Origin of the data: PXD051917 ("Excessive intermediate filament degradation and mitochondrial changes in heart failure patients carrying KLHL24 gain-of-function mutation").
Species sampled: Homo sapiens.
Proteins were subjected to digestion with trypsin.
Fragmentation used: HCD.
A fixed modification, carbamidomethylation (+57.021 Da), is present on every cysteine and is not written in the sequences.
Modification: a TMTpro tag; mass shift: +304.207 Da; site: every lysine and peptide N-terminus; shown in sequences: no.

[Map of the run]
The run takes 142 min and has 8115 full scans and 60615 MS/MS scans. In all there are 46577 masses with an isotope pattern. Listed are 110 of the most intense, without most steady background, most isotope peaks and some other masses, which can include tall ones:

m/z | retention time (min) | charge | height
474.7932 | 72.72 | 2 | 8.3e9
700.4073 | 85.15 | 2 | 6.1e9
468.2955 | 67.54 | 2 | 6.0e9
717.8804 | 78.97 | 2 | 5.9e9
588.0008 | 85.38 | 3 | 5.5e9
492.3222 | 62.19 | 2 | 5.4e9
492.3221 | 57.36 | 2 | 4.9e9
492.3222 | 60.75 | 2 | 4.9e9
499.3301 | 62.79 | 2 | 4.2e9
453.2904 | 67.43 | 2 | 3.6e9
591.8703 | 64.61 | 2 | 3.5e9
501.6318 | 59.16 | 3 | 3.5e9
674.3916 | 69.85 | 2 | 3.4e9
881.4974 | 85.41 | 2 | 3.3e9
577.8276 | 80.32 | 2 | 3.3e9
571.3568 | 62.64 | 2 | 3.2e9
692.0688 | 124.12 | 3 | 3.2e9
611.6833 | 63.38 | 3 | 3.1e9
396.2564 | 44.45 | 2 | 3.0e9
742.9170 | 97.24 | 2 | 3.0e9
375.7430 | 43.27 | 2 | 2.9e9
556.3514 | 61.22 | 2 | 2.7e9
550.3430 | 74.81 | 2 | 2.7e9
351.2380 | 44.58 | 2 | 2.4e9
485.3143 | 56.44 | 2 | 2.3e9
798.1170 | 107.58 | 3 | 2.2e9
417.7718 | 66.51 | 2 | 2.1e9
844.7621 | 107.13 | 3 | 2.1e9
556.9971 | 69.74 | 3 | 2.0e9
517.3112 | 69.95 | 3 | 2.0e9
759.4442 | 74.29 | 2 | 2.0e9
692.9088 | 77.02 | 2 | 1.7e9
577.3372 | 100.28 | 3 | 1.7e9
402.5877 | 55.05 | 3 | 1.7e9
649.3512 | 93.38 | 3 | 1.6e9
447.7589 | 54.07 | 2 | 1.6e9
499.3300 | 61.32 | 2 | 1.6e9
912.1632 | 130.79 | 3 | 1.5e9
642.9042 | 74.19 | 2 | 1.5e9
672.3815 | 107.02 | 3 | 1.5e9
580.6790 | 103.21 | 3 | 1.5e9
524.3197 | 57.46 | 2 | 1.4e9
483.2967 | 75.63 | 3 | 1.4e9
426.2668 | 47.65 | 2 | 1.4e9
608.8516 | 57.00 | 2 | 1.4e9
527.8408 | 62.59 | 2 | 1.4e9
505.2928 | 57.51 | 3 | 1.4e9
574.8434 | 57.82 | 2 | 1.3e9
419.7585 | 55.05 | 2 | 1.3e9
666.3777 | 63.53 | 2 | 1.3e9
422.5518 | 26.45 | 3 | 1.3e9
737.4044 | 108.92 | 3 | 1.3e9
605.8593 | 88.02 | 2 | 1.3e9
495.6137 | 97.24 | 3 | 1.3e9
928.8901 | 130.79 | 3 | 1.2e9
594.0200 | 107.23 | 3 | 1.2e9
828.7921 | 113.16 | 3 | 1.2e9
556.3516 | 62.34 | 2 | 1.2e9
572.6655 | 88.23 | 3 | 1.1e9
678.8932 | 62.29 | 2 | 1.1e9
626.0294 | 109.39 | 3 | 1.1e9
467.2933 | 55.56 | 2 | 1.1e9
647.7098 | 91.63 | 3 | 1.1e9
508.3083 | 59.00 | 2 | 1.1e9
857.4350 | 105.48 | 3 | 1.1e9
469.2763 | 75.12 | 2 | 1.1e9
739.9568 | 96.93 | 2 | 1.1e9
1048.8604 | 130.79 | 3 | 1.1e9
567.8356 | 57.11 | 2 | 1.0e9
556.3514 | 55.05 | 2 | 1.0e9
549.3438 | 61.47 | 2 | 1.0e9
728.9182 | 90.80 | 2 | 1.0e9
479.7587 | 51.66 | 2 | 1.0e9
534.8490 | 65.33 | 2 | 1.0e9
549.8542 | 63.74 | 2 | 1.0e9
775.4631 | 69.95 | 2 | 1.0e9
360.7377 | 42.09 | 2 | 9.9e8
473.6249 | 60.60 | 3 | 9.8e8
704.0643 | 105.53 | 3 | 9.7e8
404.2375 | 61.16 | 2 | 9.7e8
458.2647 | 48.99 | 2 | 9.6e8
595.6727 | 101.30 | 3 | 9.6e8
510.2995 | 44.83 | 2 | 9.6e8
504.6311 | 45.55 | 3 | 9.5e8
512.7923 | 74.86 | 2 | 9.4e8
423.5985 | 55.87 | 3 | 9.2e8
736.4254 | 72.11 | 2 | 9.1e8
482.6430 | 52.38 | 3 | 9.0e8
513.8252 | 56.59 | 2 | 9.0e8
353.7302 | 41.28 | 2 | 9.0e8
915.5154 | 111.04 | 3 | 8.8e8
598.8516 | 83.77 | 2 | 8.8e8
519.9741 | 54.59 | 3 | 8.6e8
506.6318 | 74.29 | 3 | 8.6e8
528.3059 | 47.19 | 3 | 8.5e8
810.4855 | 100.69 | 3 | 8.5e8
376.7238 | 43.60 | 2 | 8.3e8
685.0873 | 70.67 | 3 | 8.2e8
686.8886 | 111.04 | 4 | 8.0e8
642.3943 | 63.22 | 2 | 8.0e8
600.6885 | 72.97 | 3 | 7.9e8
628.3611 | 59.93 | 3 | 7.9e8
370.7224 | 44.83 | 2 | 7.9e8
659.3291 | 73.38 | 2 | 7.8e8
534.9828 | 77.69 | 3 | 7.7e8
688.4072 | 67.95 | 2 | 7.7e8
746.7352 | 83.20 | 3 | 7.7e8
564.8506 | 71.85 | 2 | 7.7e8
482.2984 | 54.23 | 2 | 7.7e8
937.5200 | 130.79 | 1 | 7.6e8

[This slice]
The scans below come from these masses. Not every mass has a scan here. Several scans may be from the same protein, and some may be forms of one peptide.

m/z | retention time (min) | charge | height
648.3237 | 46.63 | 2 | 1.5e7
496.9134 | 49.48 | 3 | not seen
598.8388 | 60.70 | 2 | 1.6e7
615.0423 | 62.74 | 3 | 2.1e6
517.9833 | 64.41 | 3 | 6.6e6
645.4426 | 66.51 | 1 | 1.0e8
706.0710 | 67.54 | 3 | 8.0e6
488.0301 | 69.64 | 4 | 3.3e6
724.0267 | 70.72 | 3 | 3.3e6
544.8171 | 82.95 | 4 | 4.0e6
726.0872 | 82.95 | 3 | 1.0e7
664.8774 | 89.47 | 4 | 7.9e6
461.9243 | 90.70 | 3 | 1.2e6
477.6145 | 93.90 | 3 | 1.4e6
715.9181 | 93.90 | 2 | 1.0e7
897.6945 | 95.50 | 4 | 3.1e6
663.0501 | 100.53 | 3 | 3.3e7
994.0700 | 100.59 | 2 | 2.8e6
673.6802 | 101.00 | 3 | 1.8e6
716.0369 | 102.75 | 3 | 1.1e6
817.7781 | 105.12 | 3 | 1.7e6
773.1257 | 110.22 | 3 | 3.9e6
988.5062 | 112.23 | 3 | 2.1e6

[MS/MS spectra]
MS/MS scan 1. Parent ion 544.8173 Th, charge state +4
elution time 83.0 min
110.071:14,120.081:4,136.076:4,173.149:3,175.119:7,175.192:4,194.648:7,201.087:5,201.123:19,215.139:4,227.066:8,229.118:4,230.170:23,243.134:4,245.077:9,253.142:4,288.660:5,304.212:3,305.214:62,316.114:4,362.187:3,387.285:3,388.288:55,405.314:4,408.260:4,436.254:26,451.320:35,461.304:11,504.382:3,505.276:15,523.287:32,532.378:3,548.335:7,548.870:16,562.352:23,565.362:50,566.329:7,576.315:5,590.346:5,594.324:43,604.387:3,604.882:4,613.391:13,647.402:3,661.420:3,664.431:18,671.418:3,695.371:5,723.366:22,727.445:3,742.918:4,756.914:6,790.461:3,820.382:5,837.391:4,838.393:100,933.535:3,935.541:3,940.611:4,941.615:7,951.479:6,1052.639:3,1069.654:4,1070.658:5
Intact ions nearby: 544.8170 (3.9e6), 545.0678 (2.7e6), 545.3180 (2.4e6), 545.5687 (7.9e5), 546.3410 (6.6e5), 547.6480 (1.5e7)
What each peak is: y1+ +K (451.320), y2+ +N (565.362), y3+ +V (664.431), y4++ +K (548.870), y5++ +E (613.391), y7++ +DI (727.445), b1+ +M (436.254), b2+ +S (523.287), b3+ +A (594.324), b4+ +E (723.366), b5+ +D (838.393), b6+ +I (951.479), b8++ +EK (756.914), y2-NH3+ (548.335), y3-NH3+ (647.402), y5-H2O++ (604.387), y5-NH3++ (604.882), y6-NH3++ (661.420), b2-H2O+ (505.276), b3-H2O+ (576.315), b5-H2O+ (820.382), a1+ (408.260), a3+ (566.329), a4+ (695.371), int. AE (201.087), int. DI-CO (201.123), int. IE-CO (215.139), int. ED-H2O (227.066), int. DI (229.118), int. IE (243.134), int. ED (245.077), int. AED (316.114), int. KV-CO (504.382), int. KV (532.378), int. EK (562.352), int. DIEK (790.461), cleaved tag (305.214)
Candidate peptides:
1) MSAEDIEKVNK: 99%

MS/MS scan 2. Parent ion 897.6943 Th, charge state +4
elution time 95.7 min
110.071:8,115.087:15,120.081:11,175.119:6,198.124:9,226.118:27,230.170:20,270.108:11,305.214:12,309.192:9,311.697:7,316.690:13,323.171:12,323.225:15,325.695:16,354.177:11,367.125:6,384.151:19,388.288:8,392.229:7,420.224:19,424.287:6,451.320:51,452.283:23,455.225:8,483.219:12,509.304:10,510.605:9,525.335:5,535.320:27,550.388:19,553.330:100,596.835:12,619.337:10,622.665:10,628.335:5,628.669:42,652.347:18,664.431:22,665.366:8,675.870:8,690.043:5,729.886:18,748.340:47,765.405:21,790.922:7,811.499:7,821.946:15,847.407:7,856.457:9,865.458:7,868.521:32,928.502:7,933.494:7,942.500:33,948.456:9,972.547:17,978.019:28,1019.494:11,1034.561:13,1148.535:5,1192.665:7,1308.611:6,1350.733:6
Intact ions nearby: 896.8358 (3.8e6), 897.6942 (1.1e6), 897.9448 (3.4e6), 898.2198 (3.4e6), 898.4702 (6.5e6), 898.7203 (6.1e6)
What each peak is: y1+ +R (175.119), y7+ (748.340), y8+ +V (847.407), y9+ +T (948.456), y10+ +A (1019.494), y11+ +E (1148.535), y12++ +K (790.922), y20++ (1308.611), b1+ +F (452.283), b2+ +T (553.330), b6+ (972.547), b2-H2O+ (535.320), a1+ (424.287), a2+ (525.335), int. PPQ (323.171), int. QPQ (354.177), int. PPPQ (420.224), imm(F) (120.081), cleaved tag (305.214)
Candidate peptides:
1) FTPPPQPQQCMEFDKEATVPCSATGR: 90%

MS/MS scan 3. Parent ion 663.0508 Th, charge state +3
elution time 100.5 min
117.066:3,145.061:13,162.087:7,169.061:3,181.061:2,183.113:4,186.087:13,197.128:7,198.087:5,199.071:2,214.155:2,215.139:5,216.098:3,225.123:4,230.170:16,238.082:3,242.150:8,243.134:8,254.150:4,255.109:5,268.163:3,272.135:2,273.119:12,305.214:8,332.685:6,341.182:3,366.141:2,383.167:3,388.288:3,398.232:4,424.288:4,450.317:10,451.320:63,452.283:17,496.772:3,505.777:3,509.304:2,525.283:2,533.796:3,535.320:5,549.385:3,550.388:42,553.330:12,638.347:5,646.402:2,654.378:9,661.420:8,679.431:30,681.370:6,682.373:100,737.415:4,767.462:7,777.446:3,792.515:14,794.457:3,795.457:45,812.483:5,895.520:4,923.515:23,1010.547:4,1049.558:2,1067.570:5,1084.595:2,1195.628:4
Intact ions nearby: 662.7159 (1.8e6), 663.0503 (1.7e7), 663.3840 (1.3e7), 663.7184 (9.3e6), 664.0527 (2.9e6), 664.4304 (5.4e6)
What each peak is: y1+ +K (451.320), y2+ +V (550.388), y3+ +E (679.431), y4+ +L (792.515), b1+ +F (452.283), b2+ +T (553.330), b3+ +E (682.373), b4+ +L (795.457), b5+ +Q (923.515), b6+ +S (1010.547), b7+ +G (1067.570), b8+ +Q (1195.628), y3-H2O+ (661.420), b2-H2O+ (535.320), b4-H2O+ (777.446), b7-H2O+ (1049.558), a1+ (424.288), a3+ (654.378), a4+ (767.462), a5+ (895.520), int. SG-CO (117.066), int. SG (145.061), int. GQ (186.087), int. QS-H2O (198.087), int. LQ-CO (214.155), int. EL-CO (215.139), int. QS (216.098), int. EL-H2O (225.123), int. LQ (242.150), int. EL (243.134), int. QSG-H2O (255.109), int. QSG (273.119), cleaved tag (305.214)
Candidate peptides:
1) FTELQSGQLEVK: 99%

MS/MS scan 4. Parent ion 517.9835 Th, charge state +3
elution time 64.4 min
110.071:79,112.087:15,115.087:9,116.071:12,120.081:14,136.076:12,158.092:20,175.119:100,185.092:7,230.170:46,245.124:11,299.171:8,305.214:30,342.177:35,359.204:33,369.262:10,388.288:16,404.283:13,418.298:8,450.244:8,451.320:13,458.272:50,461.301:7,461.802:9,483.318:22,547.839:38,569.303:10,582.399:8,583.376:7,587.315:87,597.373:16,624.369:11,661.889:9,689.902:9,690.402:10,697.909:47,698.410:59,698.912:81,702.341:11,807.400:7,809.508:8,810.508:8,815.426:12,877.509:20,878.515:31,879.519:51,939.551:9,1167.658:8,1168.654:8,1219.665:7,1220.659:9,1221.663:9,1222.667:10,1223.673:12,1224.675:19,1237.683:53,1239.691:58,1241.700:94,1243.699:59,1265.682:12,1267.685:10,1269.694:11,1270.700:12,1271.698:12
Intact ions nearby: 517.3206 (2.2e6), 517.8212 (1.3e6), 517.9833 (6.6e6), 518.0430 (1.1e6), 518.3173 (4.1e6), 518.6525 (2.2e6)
What each peak is: y1+ +R (175.119), y3+ +PS (359.204), y4+ +V (458.272), y5+ +E (587.315), y6+ +D (702.341), y7+ +I (815.426), b1++ +K (369.262), b3++ +ID (483.318), b4++ +E (547.839), b5++ +V (597.373), y1-NH3+ (158.092), y2-NH3+ (245.124), y3-NH3+ (342.177), y5-H2O+ (569.303), imm(R-NH3) (112.087), cleaved tag (305.214)
Candidate peptides:
1) KIDEVPSR: 99%

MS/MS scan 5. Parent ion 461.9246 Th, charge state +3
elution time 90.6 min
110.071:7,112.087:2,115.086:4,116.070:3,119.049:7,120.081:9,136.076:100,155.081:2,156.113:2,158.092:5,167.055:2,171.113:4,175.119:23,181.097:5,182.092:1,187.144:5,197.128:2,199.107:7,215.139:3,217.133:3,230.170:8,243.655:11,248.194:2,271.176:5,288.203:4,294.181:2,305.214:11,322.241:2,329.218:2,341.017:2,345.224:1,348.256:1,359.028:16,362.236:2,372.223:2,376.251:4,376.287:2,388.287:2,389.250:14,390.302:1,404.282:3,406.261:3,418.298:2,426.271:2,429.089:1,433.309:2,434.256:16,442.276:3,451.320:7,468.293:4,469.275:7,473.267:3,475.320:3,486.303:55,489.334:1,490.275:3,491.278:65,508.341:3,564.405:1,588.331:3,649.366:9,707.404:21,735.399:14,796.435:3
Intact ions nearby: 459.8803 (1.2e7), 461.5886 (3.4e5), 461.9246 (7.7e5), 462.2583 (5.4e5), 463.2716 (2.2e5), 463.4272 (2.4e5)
What each peak is: y1+ +R (175.119), y2+ +L (288.203), y3+ +T (389.250), y4+ +P (486.303), y4++ (243.655), y5+ +Y (649.366), y6+ +F (796.435), b1+ +E (434.256), b2+ +G (491.278), b3+ +P (588.331), b4+ +F (735.399), y1-NH3+ (158.092), y2-NH3+ (271.176), y3-NH3+ (372.223), y4-H2O+ (468.293), y4-NH3+ (469.275), b2-H2O+ (473.267), a1+ (406.261), a4+ (707.404), int. GP (155.081), int. PT-CO (171.113), int. PT-H2O (181.097), int. TL-CO (187.144), int. TL-H2O (197.128), int. PT (199.107), int. TL (215.139), imm(R-NH3) (112.087), imm(F) (120.081), imm(Y) (136.076), cleaved tag (305.214)
Candidate peptides:
1) EGPFYPTLR: 99%

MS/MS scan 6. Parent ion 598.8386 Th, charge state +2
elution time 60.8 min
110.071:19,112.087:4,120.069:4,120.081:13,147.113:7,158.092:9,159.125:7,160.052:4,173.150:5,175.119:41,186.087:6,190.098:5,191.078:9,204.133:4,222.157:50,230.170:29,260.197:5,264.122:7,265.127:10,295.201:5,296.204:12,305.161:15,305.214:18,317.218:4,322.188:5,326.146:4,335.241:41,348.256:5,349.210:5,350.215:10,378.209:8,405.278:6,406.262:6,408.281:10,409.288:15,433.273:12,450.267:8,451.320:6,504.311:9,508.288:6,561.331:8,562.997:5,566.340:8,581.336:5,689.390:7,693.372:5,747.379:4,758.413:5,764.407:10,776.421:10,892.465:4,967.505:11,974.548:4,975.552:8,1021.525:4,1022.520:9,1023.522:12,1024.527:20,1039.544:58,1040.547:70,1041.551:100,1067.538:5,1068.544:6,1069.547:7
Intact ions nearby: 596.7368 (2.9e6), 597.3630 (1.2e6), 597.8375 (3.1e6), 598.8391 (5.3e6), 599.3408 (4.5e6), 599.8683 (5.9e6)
What each peak is: y1+ +R (175.119), y2+ +F (322.188), y4+ +SV (508.288), y6+ +GQ (693.372), y7+ +A (764.407), b1+ +Q (433.273), b2+ +A (504.311), b3+ +G (561.331), b4+ +Q (689.390), b5+ +S (776.421), y1-NH3+ (158.092), y2-NH3+ (305.161), y7-NH3+ (747.379), b5-H2O+ (758.413), a1+ (405.278), imm(R-NH3) (112.087), imm(F) (120.081), cleaved tag (305.214)
Candidate peptides:
1) QAGQSVFR: 99%

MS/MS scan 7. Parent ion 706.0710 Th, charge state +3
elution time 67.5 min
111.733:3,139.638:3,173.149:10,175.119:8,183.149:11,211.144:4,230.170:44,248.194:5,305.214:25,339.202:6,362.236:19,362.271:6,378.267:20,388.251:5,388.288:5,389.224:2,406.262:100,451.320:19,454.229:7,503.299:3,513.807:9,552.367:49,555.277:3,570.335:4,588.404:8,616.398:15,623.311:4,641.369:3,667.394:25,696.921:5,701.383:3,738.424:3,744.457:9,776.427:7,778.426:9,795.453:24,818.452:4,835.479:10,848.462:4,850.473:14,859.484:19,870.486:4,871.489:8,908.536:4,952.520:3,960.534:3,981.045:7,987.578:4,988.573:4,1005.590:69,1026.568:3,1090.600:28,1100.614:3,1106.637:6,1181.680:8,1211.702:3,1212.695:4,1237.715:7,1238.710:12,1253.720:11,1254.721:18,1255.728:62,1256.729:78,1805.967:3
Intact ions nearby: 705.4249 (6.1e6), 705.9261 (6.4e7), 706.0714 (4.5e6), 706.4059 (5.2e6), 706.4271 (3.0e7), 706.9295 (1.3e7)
What each peak is: y1+ +R (175.119), y5+ (570.335), y6+ +A (641.369), y7+ +P (738.424), y8+ +P (835.479), y11+ +PSA (1090.600), b4++ (513.807), y8-NH3+ (818.452), b5-NH3+ (1106.637), cleaved tag (305.214)
Candidate peptides:
1) SSKDPSAPPAPANLR: 90%
Probable co-eluting peptide: TPIQDTK [z=2] - y1+ (451.320), y2+ (552.367), b3+ (616.398), y3+ (667.394), b4+ (744.457), y4+ (795.453), b5+ (859.484), y5+ (908.536), b6+ (960.534), y6+ (1005.590)

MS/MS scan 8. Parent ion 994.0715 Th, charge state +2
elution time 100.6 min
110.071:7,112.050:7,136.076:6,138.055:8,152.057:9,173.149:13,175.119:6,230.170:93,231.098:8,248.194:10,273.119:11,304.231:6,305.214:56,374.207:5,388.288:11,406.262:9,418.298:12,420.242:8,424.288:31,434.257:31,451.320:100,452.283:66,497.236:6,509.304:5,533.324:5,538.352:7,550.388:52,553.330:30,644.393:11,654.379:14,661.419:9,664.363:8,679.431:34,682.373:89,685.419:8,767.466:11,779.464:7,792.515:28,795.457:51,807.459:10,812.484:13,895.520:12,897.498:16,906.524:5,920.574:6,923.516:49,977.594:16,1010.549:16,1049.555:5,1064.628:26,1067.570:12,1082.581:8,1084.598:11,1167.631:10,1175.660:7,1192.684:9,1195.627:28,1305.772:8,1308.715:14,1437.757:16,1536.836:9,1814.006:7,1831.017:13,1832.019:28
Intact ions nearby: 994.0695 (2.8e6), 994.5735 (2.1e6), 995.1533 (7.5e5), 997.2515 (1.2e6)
The same neutral mass as scan 3, at another charge and at about the same time. Recurring here: scan 3's b5+, b6+, b7+, b8+, y1+, y2+, y3+ and y4+.
What each peak is: y1+ +K (451.320), y2+ +V (550.388), y3+ +E (679.431), y4+ +L (792.515), y5+ +Q (920.574), y6+ +G (977.594), y7+ +S (1064.628), y8+ +Q (1192.684), y9+ +L (1305.772), b1+ +F (452.283), b2+ +T (553.330), b3+ +E (682.373), b4+ +L (795.457), b5+ +Q (923.516), b6+ +S (1010.549), b7+ +G (1067.570), b8+ +Q (1195.627), b9+ +L (1308.715), b10+ +E (1437.757), b11+ +V (1536.836), y3-H2O+ (661.419), y8-NH3+ (1175.660), b3-H2O+ (664.363), b7-H2O+ (1049.555), a1+ (424.288), a3+ (654.379), a4+ (767.466), a5+ (895.520), a8+ (1167.631), int. TE (231.098), int. QSG (273.119), cleaved tag (305.214)
Candidate peptides:
1) FTELQSGQLEVK: 99%
Probable co-eluting peptide: EPLYVGGAPDFSK [z=2] - y2+ (538.352), b3+ (644.393), y3+ (685.419), b4+ (807.459), y5+ (897.498), b5+ (906.524), y8+ (1082.581)

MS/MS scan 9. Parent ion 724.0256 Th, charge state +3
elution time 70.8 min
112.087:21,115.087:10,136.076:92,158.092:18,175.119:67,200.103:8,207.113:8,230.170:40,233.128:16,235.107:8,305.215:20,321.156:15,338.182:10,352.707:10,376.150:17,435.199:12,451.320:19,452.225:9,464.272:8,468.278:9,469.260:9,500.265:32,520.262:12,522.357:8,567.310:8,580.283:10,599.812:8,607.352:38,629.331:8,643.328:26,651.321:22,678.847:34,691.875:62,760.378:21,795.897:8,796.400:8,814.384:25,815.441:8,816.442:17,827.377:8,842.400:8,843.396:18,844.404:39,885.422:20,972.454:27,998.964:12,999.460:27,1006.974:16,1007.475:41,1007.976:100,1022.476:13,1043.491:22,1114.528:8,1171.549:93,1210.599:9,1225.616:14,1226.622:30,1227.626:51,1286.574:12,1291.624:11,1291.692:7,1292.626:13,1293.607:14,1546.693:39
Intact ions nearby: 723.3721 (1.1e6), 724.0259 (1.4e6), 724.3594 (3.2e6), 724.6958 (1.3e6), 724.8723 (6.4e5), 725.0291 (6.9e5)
What each peak is: y1+ +R (175.119), y2+ +Y (338.182), y3+ +N (452.225), y4+ +Q (580.283), y5+ +A (651.321), y6+ +Y (814.384), y7+ +A (885.422), y8+ +S (972.454), y9+ +A (1043.491), y10+ +A (1114.528), y11+ +G (1171.549), y12+ +D (1286.574), y14+ +PY (1546.693), b1+ +Y (468.278), b5++ (500.265), b8++ +GAA (599.812), b9++ +S (643.328), b10++ +A (678.847), b11++ +Y (760.378), b12++ +A (795.897), y1-NH3+ (158.092), y2-NH3+ (321.156), y3-NH3+ (435.199), b2-NH3+ (607.352), b3-NH3++ (352.707), b6-NH3++ (520.262), int. AQ (200.103), int. AY-CO (207.113), int. AY (235.107), int. PYD (376.150), imm(R-NH3) (112.087), imm(Y) (136.076), cleaved tag (305.215), b12++ isotope (796.400)
Candidate peptides:
1) YRPYDGAASAYAQNYR: 99%

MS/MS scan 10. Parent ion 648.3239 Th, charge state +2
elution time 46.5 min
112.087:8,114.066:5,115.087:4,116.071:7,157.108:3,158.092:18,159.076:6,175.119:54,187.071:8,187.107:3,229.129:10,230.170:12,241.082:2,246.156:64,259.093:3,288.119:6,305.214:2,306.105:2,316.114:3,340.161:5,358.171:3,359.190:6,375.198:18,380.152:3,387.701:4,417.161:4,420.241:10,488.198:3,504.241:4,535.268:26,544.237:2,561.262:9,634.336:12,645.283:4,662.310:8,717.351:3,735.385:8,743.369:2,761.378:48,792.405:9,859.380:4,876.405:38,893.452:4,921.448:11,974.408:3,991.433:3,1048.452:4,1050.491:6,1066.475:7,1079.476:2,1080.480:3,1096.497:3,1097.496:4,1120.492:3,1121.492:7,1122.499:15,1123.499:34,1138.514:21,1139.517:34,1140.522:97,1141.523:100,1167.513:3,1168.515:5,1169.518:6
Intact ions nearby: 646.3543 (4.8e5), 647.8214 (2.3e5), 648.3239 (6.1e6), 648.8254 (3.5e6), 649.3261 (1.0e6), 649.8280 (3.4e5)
What each peak is: y1+ +R (175.119), y2+ +A (246.156), y3+ +E (375.198), y4+ +E (504.241), y5+ +G (561.262), y6+ +T (662.310), y7+ +V (761.378), y8+ +D (876.405), b1+ +D (420.241), b2+ +D (535.268), b3+ +V (634.336), b4+ +T (735.385), b5+ +G (792.405), b6+ +E (921.448), b7+ +E (1050.491), y1-H2O+ (157.108), y1-NH3+ (158.092), y2-NH3+ (229.129), y3-NH3+ (358.171), y5-NH3+ (544.237), y6-NH3+ (645.283), y7-H2O+ (743.369), y8-NH3+ (859.380), a6+ (893.452), int. TG (159.076), int. GE (187.071), int. EE-H2O (241.082), int. EE (259.093), int. TGE (288.119), int. GEE (316.114), int. TGEE (417.161), imm(R-NH3) (112.087), cleaved tag (305.214)
Candidate peptides:
1) DDVTGEEAR: 99%

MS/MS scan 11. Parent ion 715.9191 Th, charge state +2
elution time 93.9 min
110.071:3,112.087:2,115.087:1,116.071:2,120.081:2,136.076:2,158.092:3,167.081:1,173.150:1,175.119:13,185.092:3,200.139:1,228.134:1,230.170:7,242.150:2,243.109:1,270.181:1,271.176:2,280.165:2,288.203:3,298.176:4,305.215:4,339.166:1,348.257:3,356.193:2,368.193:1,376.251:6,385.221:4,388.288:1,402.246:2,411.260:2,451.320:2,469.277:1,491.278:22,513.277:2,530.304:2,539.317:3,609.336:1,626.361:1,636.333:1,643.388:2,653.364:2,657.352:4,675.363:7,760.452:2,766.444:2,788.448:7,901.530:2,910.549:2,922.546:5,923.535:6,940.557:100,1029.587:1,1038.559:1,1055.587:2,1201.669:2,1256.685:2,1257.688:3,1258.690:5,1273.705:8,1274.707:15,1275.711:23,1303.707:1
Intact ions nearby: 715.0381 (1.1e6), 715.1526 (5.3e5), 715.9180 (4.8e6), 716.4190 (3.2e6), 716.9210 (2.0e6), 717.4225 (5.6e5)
What each peak is: y1+ +R (175.119), y2+ +L (288.203), y3+ +N (402.246), y4+ +Q (530.304), y5+ +L (643.388), y8+ +PSI (940.557), y9+ +D (1055.587), b1+ +A (376.251), b2+ +D (491.278), b4+ +PS (675.363), b5+ +I (788.448), b6+ +L (901.530), b7+ +Q (1029.587), y1-NH3+ (158.092), y2-NH3+ (271.176), y3-NH3+ (385.221), y4-NH3+ (513.277), y5-NH3+ (626.361), y8-H2O+ (922.546), y8-NH3+ (923.535), y9-NH3+ (1038.559), b4-H2O+ (657.352), a1+ (348.257), a5+ (760.452), int. PS-H2O (167.081), int. PS (185.092), int. NL-CO (200.139), int. NL (228.134), int. LQ (242.150), int. QN (243.109), int. PSI-H2O (280.165), int. PSI (298.176), int. LQN (356.193), int. PSIL (411.260), int. ILQN (469.277), int. PSILQ (539.317), int. PSILQN (653.364), imm(R-NH3) (112.087), cleaved tag (305.215)
Candidate peptides:
1) ADPSILQNLR: 99%

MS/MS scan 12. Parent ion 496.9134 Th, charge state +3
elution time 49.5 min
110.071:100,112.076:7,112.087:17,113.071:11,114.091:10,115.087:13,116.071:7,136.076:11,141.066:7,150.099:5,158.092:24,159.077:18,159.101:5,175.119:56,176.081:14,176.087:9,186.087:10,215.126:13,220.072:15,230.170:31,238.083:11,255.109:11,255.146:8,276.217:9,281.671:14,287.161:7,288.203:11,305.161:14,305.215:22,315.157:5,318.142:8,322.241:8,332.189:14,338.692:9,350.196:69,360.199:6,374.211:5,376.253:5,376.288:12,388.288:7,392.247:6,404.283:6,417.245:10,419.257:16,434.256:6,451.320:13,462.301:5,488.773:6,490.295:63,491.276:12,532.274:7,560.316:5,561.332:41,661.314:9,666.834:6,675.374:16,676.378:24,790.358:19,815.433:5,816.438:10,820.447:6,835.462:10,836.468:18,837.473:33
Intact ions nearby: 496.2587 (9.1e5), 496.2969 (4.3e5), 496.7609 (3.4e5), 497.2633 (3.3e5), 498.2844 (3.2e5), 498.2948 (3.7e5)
What each peak is: y1+ +R (175.119), y2+ +L (288.203), y3+ +E (417.245), y4+ +D (532.274), y5+ +E (661.314), y6+ +E (790.358), b1+ +A (376.253), b2+ +D (491.276), b4++ +AH (350.196), y1-NH3+ (158.092), imm(H) (110.071), imm(R-NH3) (112.087), cleaved tag (305.215)
Candidate peptides:
1) ADAHEEDELR: 99%

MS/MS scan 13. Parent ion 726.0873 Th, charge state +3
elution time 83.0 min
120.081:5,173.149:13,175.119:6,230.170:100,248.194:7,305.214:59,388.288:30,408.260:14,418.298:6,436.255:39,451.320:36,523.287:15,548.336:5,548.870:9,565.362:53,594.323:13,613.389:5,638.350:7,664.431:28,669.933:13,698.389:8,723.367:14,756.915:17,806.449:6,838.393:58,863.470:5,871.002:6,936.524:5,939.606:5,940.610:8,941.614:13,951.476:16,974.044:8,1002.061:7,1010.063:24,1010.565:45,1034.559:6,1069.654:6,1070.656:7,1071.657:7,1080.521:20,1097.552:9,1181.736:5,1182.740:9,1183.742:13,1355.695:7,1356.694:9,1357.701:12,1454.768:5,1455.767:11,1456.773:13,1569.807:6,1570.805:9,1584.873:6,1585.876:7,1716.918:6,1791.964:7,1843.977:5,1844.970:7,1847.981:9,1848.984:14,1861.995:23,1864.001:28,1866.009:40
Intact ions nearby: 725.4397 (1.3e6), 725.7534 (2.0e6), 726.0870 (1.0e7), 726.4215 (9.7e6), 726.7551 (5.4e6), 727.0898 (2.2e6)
Same neutral mass as scan 1, at another charge and at about the same time. Shared peaks include that scan's b5+, b6+, b8++, y1+, y2+, y3+, y4++ and y5++.
What each peak is: y1+ +K (451.320), y2+ +N (565.362), y3+ +V (664.431), y4++ +K (548.870), y5++ +E (613.389), y6++ +I (669.933), y10++ (871.002), b1+ +M (436.255), b2+ +S (523.287), b3+ +A (594.323), b4+ +E (723.367), b5+ +D (838.393), b6+ +I (951.476), b7+ +E (1080.521), b8++ +K (756.915), b9++ +V (806.449), b10++ +N (863.470), y2-NH3+ (548.336), a1+ (408.260), cleaved tag (305.214)
Candidate peptides:
1) MSAEDIEKVNK: 99%

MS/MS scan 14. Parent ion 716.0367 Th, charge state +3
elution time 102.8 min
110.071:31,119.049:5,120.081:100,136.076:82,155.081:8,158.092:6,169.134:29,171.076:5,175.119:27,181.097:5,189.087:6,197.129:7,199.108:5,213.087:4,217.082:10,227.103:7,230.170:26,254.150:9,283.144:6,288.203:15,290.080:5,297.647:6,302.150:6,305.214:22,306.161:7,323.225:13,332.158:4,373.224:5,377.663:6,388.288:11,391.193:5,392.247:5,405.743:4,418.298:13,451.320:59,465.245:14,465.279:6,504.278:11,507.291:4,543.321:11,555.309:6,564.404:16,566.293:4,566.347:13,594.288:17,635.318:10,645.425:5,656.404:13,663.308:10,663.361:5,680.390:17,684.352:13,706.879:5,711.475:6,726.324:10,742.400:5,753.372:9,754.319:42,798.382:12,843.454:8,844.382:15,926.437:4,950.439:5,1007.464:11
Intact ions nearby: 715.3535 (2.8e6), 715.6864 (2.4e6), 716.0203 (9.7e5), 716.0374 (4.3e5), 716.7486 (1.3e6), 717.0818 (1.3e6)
What each peak is: y1+ +K (451.320), y2+ +L (564.404), y3+ +F (711.475), b1+ +S (392.247), b2+ +Y (555.309), b3+ +E (684.352), b4+ +C (844.382), imm(F) (120.081), imm(Y) (136.076), cleaved tag (305.214)
Candidate peptides:
1) SYECLTSCEFLK selected as M+1: 99%

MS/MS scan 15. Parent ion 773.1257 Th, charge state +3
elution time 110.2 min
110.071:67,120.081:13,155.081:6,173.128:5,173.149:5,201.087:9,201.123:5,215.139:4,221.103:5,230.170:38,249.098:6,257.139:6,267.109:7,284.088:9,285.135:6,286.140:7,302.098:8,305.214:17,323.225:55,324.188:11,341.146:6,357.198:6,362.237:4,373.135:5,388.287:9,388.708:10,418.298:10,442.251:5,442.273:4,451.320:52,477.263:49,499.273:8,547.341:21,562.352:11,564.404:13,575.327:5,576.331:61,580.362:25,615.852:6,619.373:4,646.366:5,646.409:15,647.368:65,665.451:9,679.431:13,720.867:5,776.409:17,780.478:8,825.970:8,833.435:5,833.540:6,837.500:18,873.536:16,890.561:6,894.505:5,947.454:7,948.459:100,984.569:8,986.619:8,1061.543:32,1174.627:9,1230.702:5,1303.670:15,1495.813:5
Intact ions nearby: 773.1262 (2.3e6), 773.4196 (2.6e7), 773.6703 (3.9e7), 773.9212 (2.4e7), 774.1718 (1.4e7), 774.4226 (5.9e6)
What each peak is: y1+ +K (451.320), y2+ +I (564.404), y3+ +T (665.451), y5+ +PA (833.540), y6+ +G (890.561), y10+ (1230.702), y10++ (615.852), b1+ +L (418.298), b2+ +E (547.341), b3+ +V (646.409), b5+ +QV (873.536), b6+ +L (986.619), cleaved tag (305.214)
Candidate peptides:
1) LEVQVLTPGGEGPATIK: 99%

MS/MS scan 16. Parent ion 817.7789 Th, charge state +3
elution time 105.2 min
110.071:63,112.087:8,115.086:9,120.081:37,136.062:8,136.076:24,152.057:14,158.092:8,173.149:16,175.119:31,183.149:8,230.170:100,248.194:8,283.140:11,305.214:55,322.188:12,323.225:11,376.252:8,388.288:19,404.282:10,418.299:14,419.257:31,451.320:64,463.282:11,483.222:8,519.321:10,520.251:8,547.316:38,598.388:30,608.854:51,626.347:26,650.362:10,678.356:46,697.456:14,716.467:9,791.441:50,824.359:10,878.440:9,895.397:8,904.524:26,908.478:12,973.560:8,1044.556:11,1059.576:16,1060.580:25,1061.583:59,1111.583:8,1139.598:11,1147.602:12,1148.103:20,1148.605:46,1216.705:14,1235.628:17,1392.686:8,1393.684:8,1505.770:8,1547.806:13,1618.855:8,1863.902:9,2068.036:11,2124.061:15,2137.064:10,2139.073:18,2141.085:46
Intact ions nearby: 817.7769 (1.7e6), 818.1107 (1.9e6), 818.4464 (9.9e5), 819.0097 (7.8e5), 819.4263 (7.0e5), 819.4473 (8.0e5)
What each peak is: y1+ +K (451.320), y2+ +F (598.388), y3+ +V (697.456), y5+ +FE (973.560), y7+ +SR (1216.705), y7++ (608.854), y10+ +SED (1547.806), b1+ +N (419.257), b2+ +Q (547.316), b3+ +M (678.356), b4+ +L (791.441), b5+ +I (904.524), b8+ +SED (1235.628), a2+ (519.321), a3+ (650.362), int. SRFE (520.251), imm(R-NH3) (112.087), imm(F) (120.081), cleaved tag (305.214)
Candidate peptides:
1) NQMLISEDSRFEVFK: 99%

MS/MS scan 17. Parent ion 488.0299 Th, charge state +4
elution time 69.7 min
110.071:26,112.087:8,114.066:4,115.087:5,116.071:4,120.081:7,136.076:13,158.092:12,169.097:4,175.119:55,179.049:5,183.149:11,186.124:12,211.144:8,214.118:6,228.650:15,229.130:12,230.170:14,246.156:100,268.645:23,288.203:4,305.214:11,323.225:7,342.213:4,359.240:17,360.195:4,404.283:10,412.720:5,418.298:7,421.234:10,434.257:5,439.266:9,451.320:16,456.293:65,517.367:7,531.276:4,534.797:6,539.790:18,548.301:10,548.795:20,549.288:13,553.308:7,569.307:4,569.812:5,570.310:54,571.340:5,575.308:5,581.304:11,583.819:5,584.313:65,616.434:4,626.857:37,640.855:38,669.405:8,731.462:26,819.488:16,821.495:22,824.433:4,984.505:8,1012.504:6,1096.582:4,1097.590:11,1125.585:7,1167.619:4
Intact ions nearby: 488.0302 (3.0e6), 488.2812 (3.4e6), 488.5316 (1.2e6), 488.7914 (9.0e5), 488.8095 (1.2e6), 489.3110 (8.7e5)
What each peak is: y1+ +R (175.119), y2+ +A (246.156), y3+ +L (359.240), y4+ +P (456.293), y4++ (228.650), y6+ +VN (669.405), b2+ +NE (548.301), b4++ +HR (421.234), b7+ +PAS (1096.582), b7++ (548.795), b8+ +A (1167.619), b8++ (584.313), b9++ +L (640.855), y1-NH3+ (158.092), y2-NH3+ (229.130), y3-NH3+ (342.213), y4-NH3+ (439.266), y5-NH3+ (553.308), b2-NH3+ (531.276), b4-NH3+ (824.433), b4-NH3++ (412.720), b7-H2O++ (539.790), b8-H2O++ (575.308), int. PA (169.097), int. PL-CO (183.149), int. VN-CO (186.124), int. PL (211.144), int. VN (214.118), imm(H) (110.071), imm(R-NH3) (112.087), cleaved tag (305.214)
Candidate peptides:
1) NEHRPASALVNPLAR: 98%

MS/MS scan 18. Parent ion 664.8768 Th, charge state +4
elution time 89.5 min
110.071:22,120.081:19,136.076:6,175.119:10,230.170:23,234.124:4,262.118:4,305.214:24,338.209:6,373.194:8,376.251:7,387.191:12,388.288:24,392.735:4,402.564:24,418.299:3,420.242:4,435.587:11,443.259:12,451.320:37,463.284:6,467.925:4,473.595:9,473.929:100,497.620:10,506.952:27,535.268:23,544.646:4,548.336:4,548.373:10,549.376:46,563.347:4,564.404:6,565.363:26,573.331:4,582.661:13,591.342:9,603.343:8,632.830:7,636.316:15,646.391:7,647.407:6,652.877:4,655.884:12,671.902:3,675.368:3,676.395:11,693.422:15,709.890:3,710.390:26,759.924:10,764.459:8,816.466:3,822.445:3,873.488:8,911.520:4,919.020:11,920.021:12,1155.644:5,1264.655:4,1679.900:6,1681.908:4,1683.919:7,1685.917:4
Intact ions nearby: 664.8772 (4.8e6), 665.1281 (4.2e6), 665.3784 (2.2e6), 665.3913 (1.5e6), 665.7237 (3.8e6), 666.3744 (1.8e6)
What each peak is: y1+ +K (451.320), y2+ +N (565.363), y3+ +Q (693.422), y4+ +A (764.459), y5+ +F (911.520), b1+ +D (420.242), b2+ +D (535.268), b3+ +T (636.316), b4++ +H (387.191), b5++ +K (603.343), b5+++ (402.564), b6++ +V (652.877), b6+++ (435.587), b7++ +D (710.390), b7+++ (473.929), b8++ +V (759.924), b8+++ (506.952), b9++ +I (816.466), b9+++ (544.646), b10++ +N (873.488), b10+++ (582.661), y2-NH3+ (548.336), y3-NH3+ (676.395), int. NF-CO (234.124), int. NF (262.118), int. KVD (647.407), imm(H) (110.071), imm(F) (120.081), cleaved tag (305.214)
Candidate peptides:
1) DDTHKVDVINFAQNK: 99%

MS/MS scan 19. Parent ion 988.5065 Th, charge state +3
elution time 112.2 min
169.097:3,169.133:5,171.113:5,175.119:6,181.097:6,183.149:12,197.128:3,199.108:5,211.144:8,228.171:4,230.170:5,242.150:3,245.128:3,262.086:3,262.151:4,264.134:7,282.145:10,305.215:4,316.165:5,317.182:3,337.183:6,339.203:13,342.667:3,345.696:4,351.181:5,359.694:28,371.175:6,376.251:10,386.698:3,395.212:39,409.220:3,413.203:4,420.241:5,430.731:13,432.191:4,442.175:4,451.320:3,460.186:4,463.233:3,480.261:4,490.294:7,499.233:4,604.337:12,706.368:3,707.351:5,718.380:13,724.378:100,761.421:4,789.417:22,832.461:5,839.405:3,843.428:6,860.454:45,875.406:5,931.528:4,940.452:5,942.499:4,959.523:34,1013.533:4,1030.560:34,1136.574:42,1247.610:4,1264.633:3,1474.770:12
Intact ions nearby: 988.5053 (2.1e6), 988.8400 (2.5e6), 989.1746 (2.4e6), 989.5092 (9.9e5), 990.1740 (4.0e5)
What each peak is: y1+ +R (175.119), y2+ +S (262.151), y3+ +F (409.220), y4+ +A (480.261), y6+ +PF (724.378), y7+ +D (839.405), y8+ +T (940.452), y10+ +PV (1136.574), y11+ +Q (1264.633), y13+ +PL (1474.770), b1+ +A (376.251), b2+ +N (490.294), b3+ +N (604.337), b4+ +N (718.380), b5+ +A (789.417), b6+ +A (860.454), b7+ +V (959.523), b8+ +A (1030.560), y4-NH3+ (463.233), y6-H2O+ (706.368), y6-NH3+ (707.351), y11-NH3+ (1247.610), b6-NH3+ (843.428), b7-NH3+ (942.499), b8-NH3+ (1013.533), a5+ (761.421), a6+ (832.461), a7+ (931.528), int. AP (169.097), int. PV-CO (169.133), int. AV (171.113), int. PT-H2O (181.097), int. PL-CO (183.149), int. PV (197.128), int. PT (199.108), int. PL (211.144), int. LQ (242.150), int. PF (245.128), int. TC (262.086), int. PFA (316.165), int. PLQ (339.203), int. CPL (371.175), int. PVTD (413.203), int. PTTC (460.186), int. CPLQ (499.233), cleaved tag (305.215)
Candidate peptides:
1) ANNNAAVAPTTCPLQPVTDPFAFSR: 99%

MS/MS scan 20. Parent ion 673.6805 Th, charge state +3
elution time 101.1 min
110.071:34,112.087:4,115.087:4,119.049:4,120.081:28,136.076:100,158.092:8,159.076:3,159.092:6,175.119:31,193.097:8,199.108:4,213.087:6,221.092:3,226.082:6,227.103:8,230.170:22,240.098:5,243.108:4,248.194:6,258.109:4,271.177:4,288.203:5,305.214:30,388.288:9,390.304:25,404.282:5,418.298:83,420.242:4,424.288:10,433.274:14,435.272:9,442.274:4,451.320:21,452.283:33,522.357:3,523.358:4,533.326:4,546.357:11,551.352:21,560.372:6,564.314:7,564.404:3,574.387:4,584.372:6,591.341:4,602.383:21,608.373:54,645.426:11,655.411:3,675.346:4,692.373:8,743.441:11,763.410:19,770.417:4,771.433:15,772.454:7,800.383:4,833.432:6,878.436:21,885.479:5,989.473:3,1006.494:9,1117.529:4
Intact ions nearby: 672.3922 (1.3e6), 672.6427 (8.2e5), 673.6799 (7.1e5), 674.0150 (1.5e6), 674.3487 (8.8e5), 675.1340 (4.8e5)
What each peak is: y1+ +R (175.119), y2+ +L (288.203), y3+ +F (435.272), y4+ +E (564.314), y5+ +Q (692.373), y6+ +A (763.410), y7+ +D (878.436), y8+ +Q (1006.494), b1+ +F (452.283), b2+ +V (551.352), b3+ +G (608.373), b4+ +Y (771.433), b5+ +N (885.479), y1-NH3+ (158.092), y2-NH3+ (271.177), y5-NH3+ (675.346), y8-NH3+ (989.473), y9-NH3+ (1117.529), a1+ (424.288), a2+ (523.358), a4+ (743.441), int. GY-CO (193.097), int. GY (221.092), int. QE-H2O (240.098), int. NQ (243.108), int. QE (258.109), imm(R-NH3) (112.087), imm(F) (120.081), imm(Y) (136.076), cleaved tag (305.214)
Candidate peptides:
1) FVGYNQQDAQEFLR: 99%

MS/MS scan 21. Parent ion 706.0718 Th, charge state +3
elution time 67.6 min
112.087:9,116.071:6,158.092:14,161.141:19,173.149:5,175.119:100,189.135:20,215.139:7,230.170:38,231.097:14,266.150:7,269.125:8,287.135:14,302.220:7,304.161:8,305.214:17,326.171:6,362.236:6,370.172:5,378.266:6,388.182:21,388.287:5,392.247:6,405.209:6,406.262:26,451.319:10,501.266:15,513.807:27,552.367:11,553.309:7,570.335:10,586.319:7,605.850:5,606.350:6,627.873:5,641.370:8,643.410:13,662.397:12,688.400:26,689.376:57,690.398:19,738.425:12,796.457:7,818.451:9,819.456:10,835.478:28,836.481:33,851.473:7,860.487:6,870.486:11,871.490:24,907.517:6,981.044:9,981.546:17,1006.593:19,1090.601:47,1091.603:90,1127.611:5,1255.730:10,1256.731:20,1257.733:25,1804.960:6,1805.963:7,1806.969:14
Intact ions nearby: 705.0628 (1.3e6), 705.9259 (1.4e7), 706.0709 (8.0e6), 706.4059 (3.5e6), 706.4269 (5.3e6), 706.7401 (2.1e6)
The same precursor as scan 7 and at about the same time. Shared peaks include scan 7's b4++, y1+, y5+, y6+, y7+, y8+ and y11+.
What each peak is: y1+ +R (175.119), y5+ (570.335), y6+ +A (641.370), y7+ +P (738.425), y8+ +P (835.478), y11+ +PSA (1090.601), b1+ +S (392.247), b4++ +SKD (513.807), b6++ +PS (605.850), y1-NH3+ (158.092), y5-NH3+ (553.309), y8-NH3+ (818.451), int. APP (266.150), imm(R-NH3) (112.087), cleaved tag (305.214), b6++ isotope (606.350)
Candidate peptides:
1) SSKDPSAPPAPANLR: 99%

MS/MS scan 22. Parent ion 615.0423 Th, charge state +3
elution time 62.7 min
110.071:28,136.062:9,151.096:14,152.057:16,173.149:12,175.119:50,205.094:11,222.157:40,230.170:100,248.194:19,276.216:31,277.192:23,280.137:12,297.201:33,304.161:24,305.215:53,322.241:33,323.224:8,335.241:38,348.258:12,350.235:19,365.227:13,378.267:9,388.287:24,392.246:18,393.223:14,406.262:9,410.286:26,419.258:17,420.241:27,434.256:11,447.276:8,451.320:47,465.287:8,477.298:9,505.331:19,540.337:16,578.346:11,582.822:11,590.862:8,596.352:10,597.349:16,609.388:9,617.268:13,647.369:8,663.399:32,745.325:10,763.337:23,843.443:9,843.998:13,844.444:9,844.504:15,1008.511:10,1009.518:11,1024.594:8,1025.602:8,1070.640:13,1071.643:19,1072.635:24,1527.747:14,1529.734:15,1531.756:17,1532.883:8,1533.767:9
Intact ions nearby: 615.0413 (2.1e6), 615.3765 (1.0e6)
What each peak is: y1+ +K (451.320), y3+ +PD (663.399), b1+ +N (419.258), b3+ +VE (647.369), b5++ +TK (590.862), cleaved tag (305.215)
Candidate peptides:
1) NVETKPDK: 90%

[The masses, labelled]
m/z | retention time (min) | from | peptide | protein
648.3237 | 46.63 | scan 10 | DDVTGEEAR | PTK7
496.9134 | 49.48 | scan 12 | ADAHEEDELR | CCDC93
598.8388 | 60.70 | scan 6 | QAGQSVFR | MIF4GD
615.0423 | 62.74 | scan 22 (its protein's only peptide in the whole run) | NVETKPDK | DLGAP5 (rests on one peptide)
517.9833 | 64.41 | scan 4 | KIDEVPSR | CCDC93
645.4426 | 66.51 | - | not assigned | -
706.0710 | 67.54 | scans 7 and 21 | SSKDPSAPPAPANLR | ANOS1
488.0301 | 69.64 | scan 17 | NEHRPASALVNPLAR | SEC16A
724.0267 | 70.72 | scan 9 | YRPYDGAASAYAQNYR | SEC16A
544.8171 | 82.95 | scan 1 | MSAEDIEKVNK | MCTS1 (or a close relative)
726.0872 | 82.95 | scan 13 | MSAEDIEKVNK | MCTS1 (or a close relative)
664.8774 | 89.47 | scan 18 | DDTHKVDVINFAQNK | SEC16A
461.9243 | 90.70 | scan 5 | EGPFYPTLR | MCTS1
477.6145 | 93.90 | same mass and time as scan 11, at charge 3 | ADPSILQNLR | CCDC93
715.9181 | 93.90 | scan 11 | ADPSILQNLR | CCDC93
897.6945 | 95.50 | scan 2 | FTPPPQPQQCMEFDKEATVPCSATGR | PTK7
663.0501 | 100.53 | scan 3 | FTELQSGQLEVK | ANOS1
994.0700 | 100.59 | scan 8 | FTELQSGQLEVK | ANOS1
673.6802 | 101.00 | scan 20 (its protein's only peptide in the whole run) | FVGYNQQDAQEFLR | USP2 (rests on one peptide)
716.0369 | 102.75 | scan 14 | SYECLTSCEFLK selected as M+1 | ANOS1
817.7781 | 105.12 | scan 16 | NQMLISEDSRFEVFK | PTK7
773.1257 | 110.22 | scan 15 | LEVQVLTPGGEGPATIK | ANOS1
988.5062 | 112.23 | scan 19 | ANNNAAVAPTTCPLQPVTDPFAFSR | SEC16A

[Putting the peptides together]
- Scans 1, 5 and 13: 2 peptides of Malignant T-cell-amplified sequence 1 (MCTS1, Q9ULC4). These scans cover residues 75-83 and 150-160 of its 181 residues. 1 of the peptides could also come from a close relative.
- Scans 2, 10 and 16: 3 peptides of Inactive tyrosine-protein kinase 7 (PTK7, Q13308). These scans cover residues 105-113, 448-462 and 504-529 of its 1070 residues.
- Scans 3, 7, 8, 14, 15 and 21: 4 peptides of Anosmin-1 (ANOS1, P23352). These scans cover residues 113-124, 192-203, 283-297 and 632-648 of its 680 residues.
- Scans 4, 11 and 12: 3 peptides of Coiled-coil domain-containing protein 93 (CCDC93, Q567U6). These scans cover residues 237-246, 378-387 and 484-491 of its 631 residues.
- Scans 9, 17, 18 and 19: 4 peptides of Protein transport protein Sec16A (SEC16A, O15027). These scans cover residues 35-59, 325-339, 1199-1214 and 1504-1518 of its 2357 residues.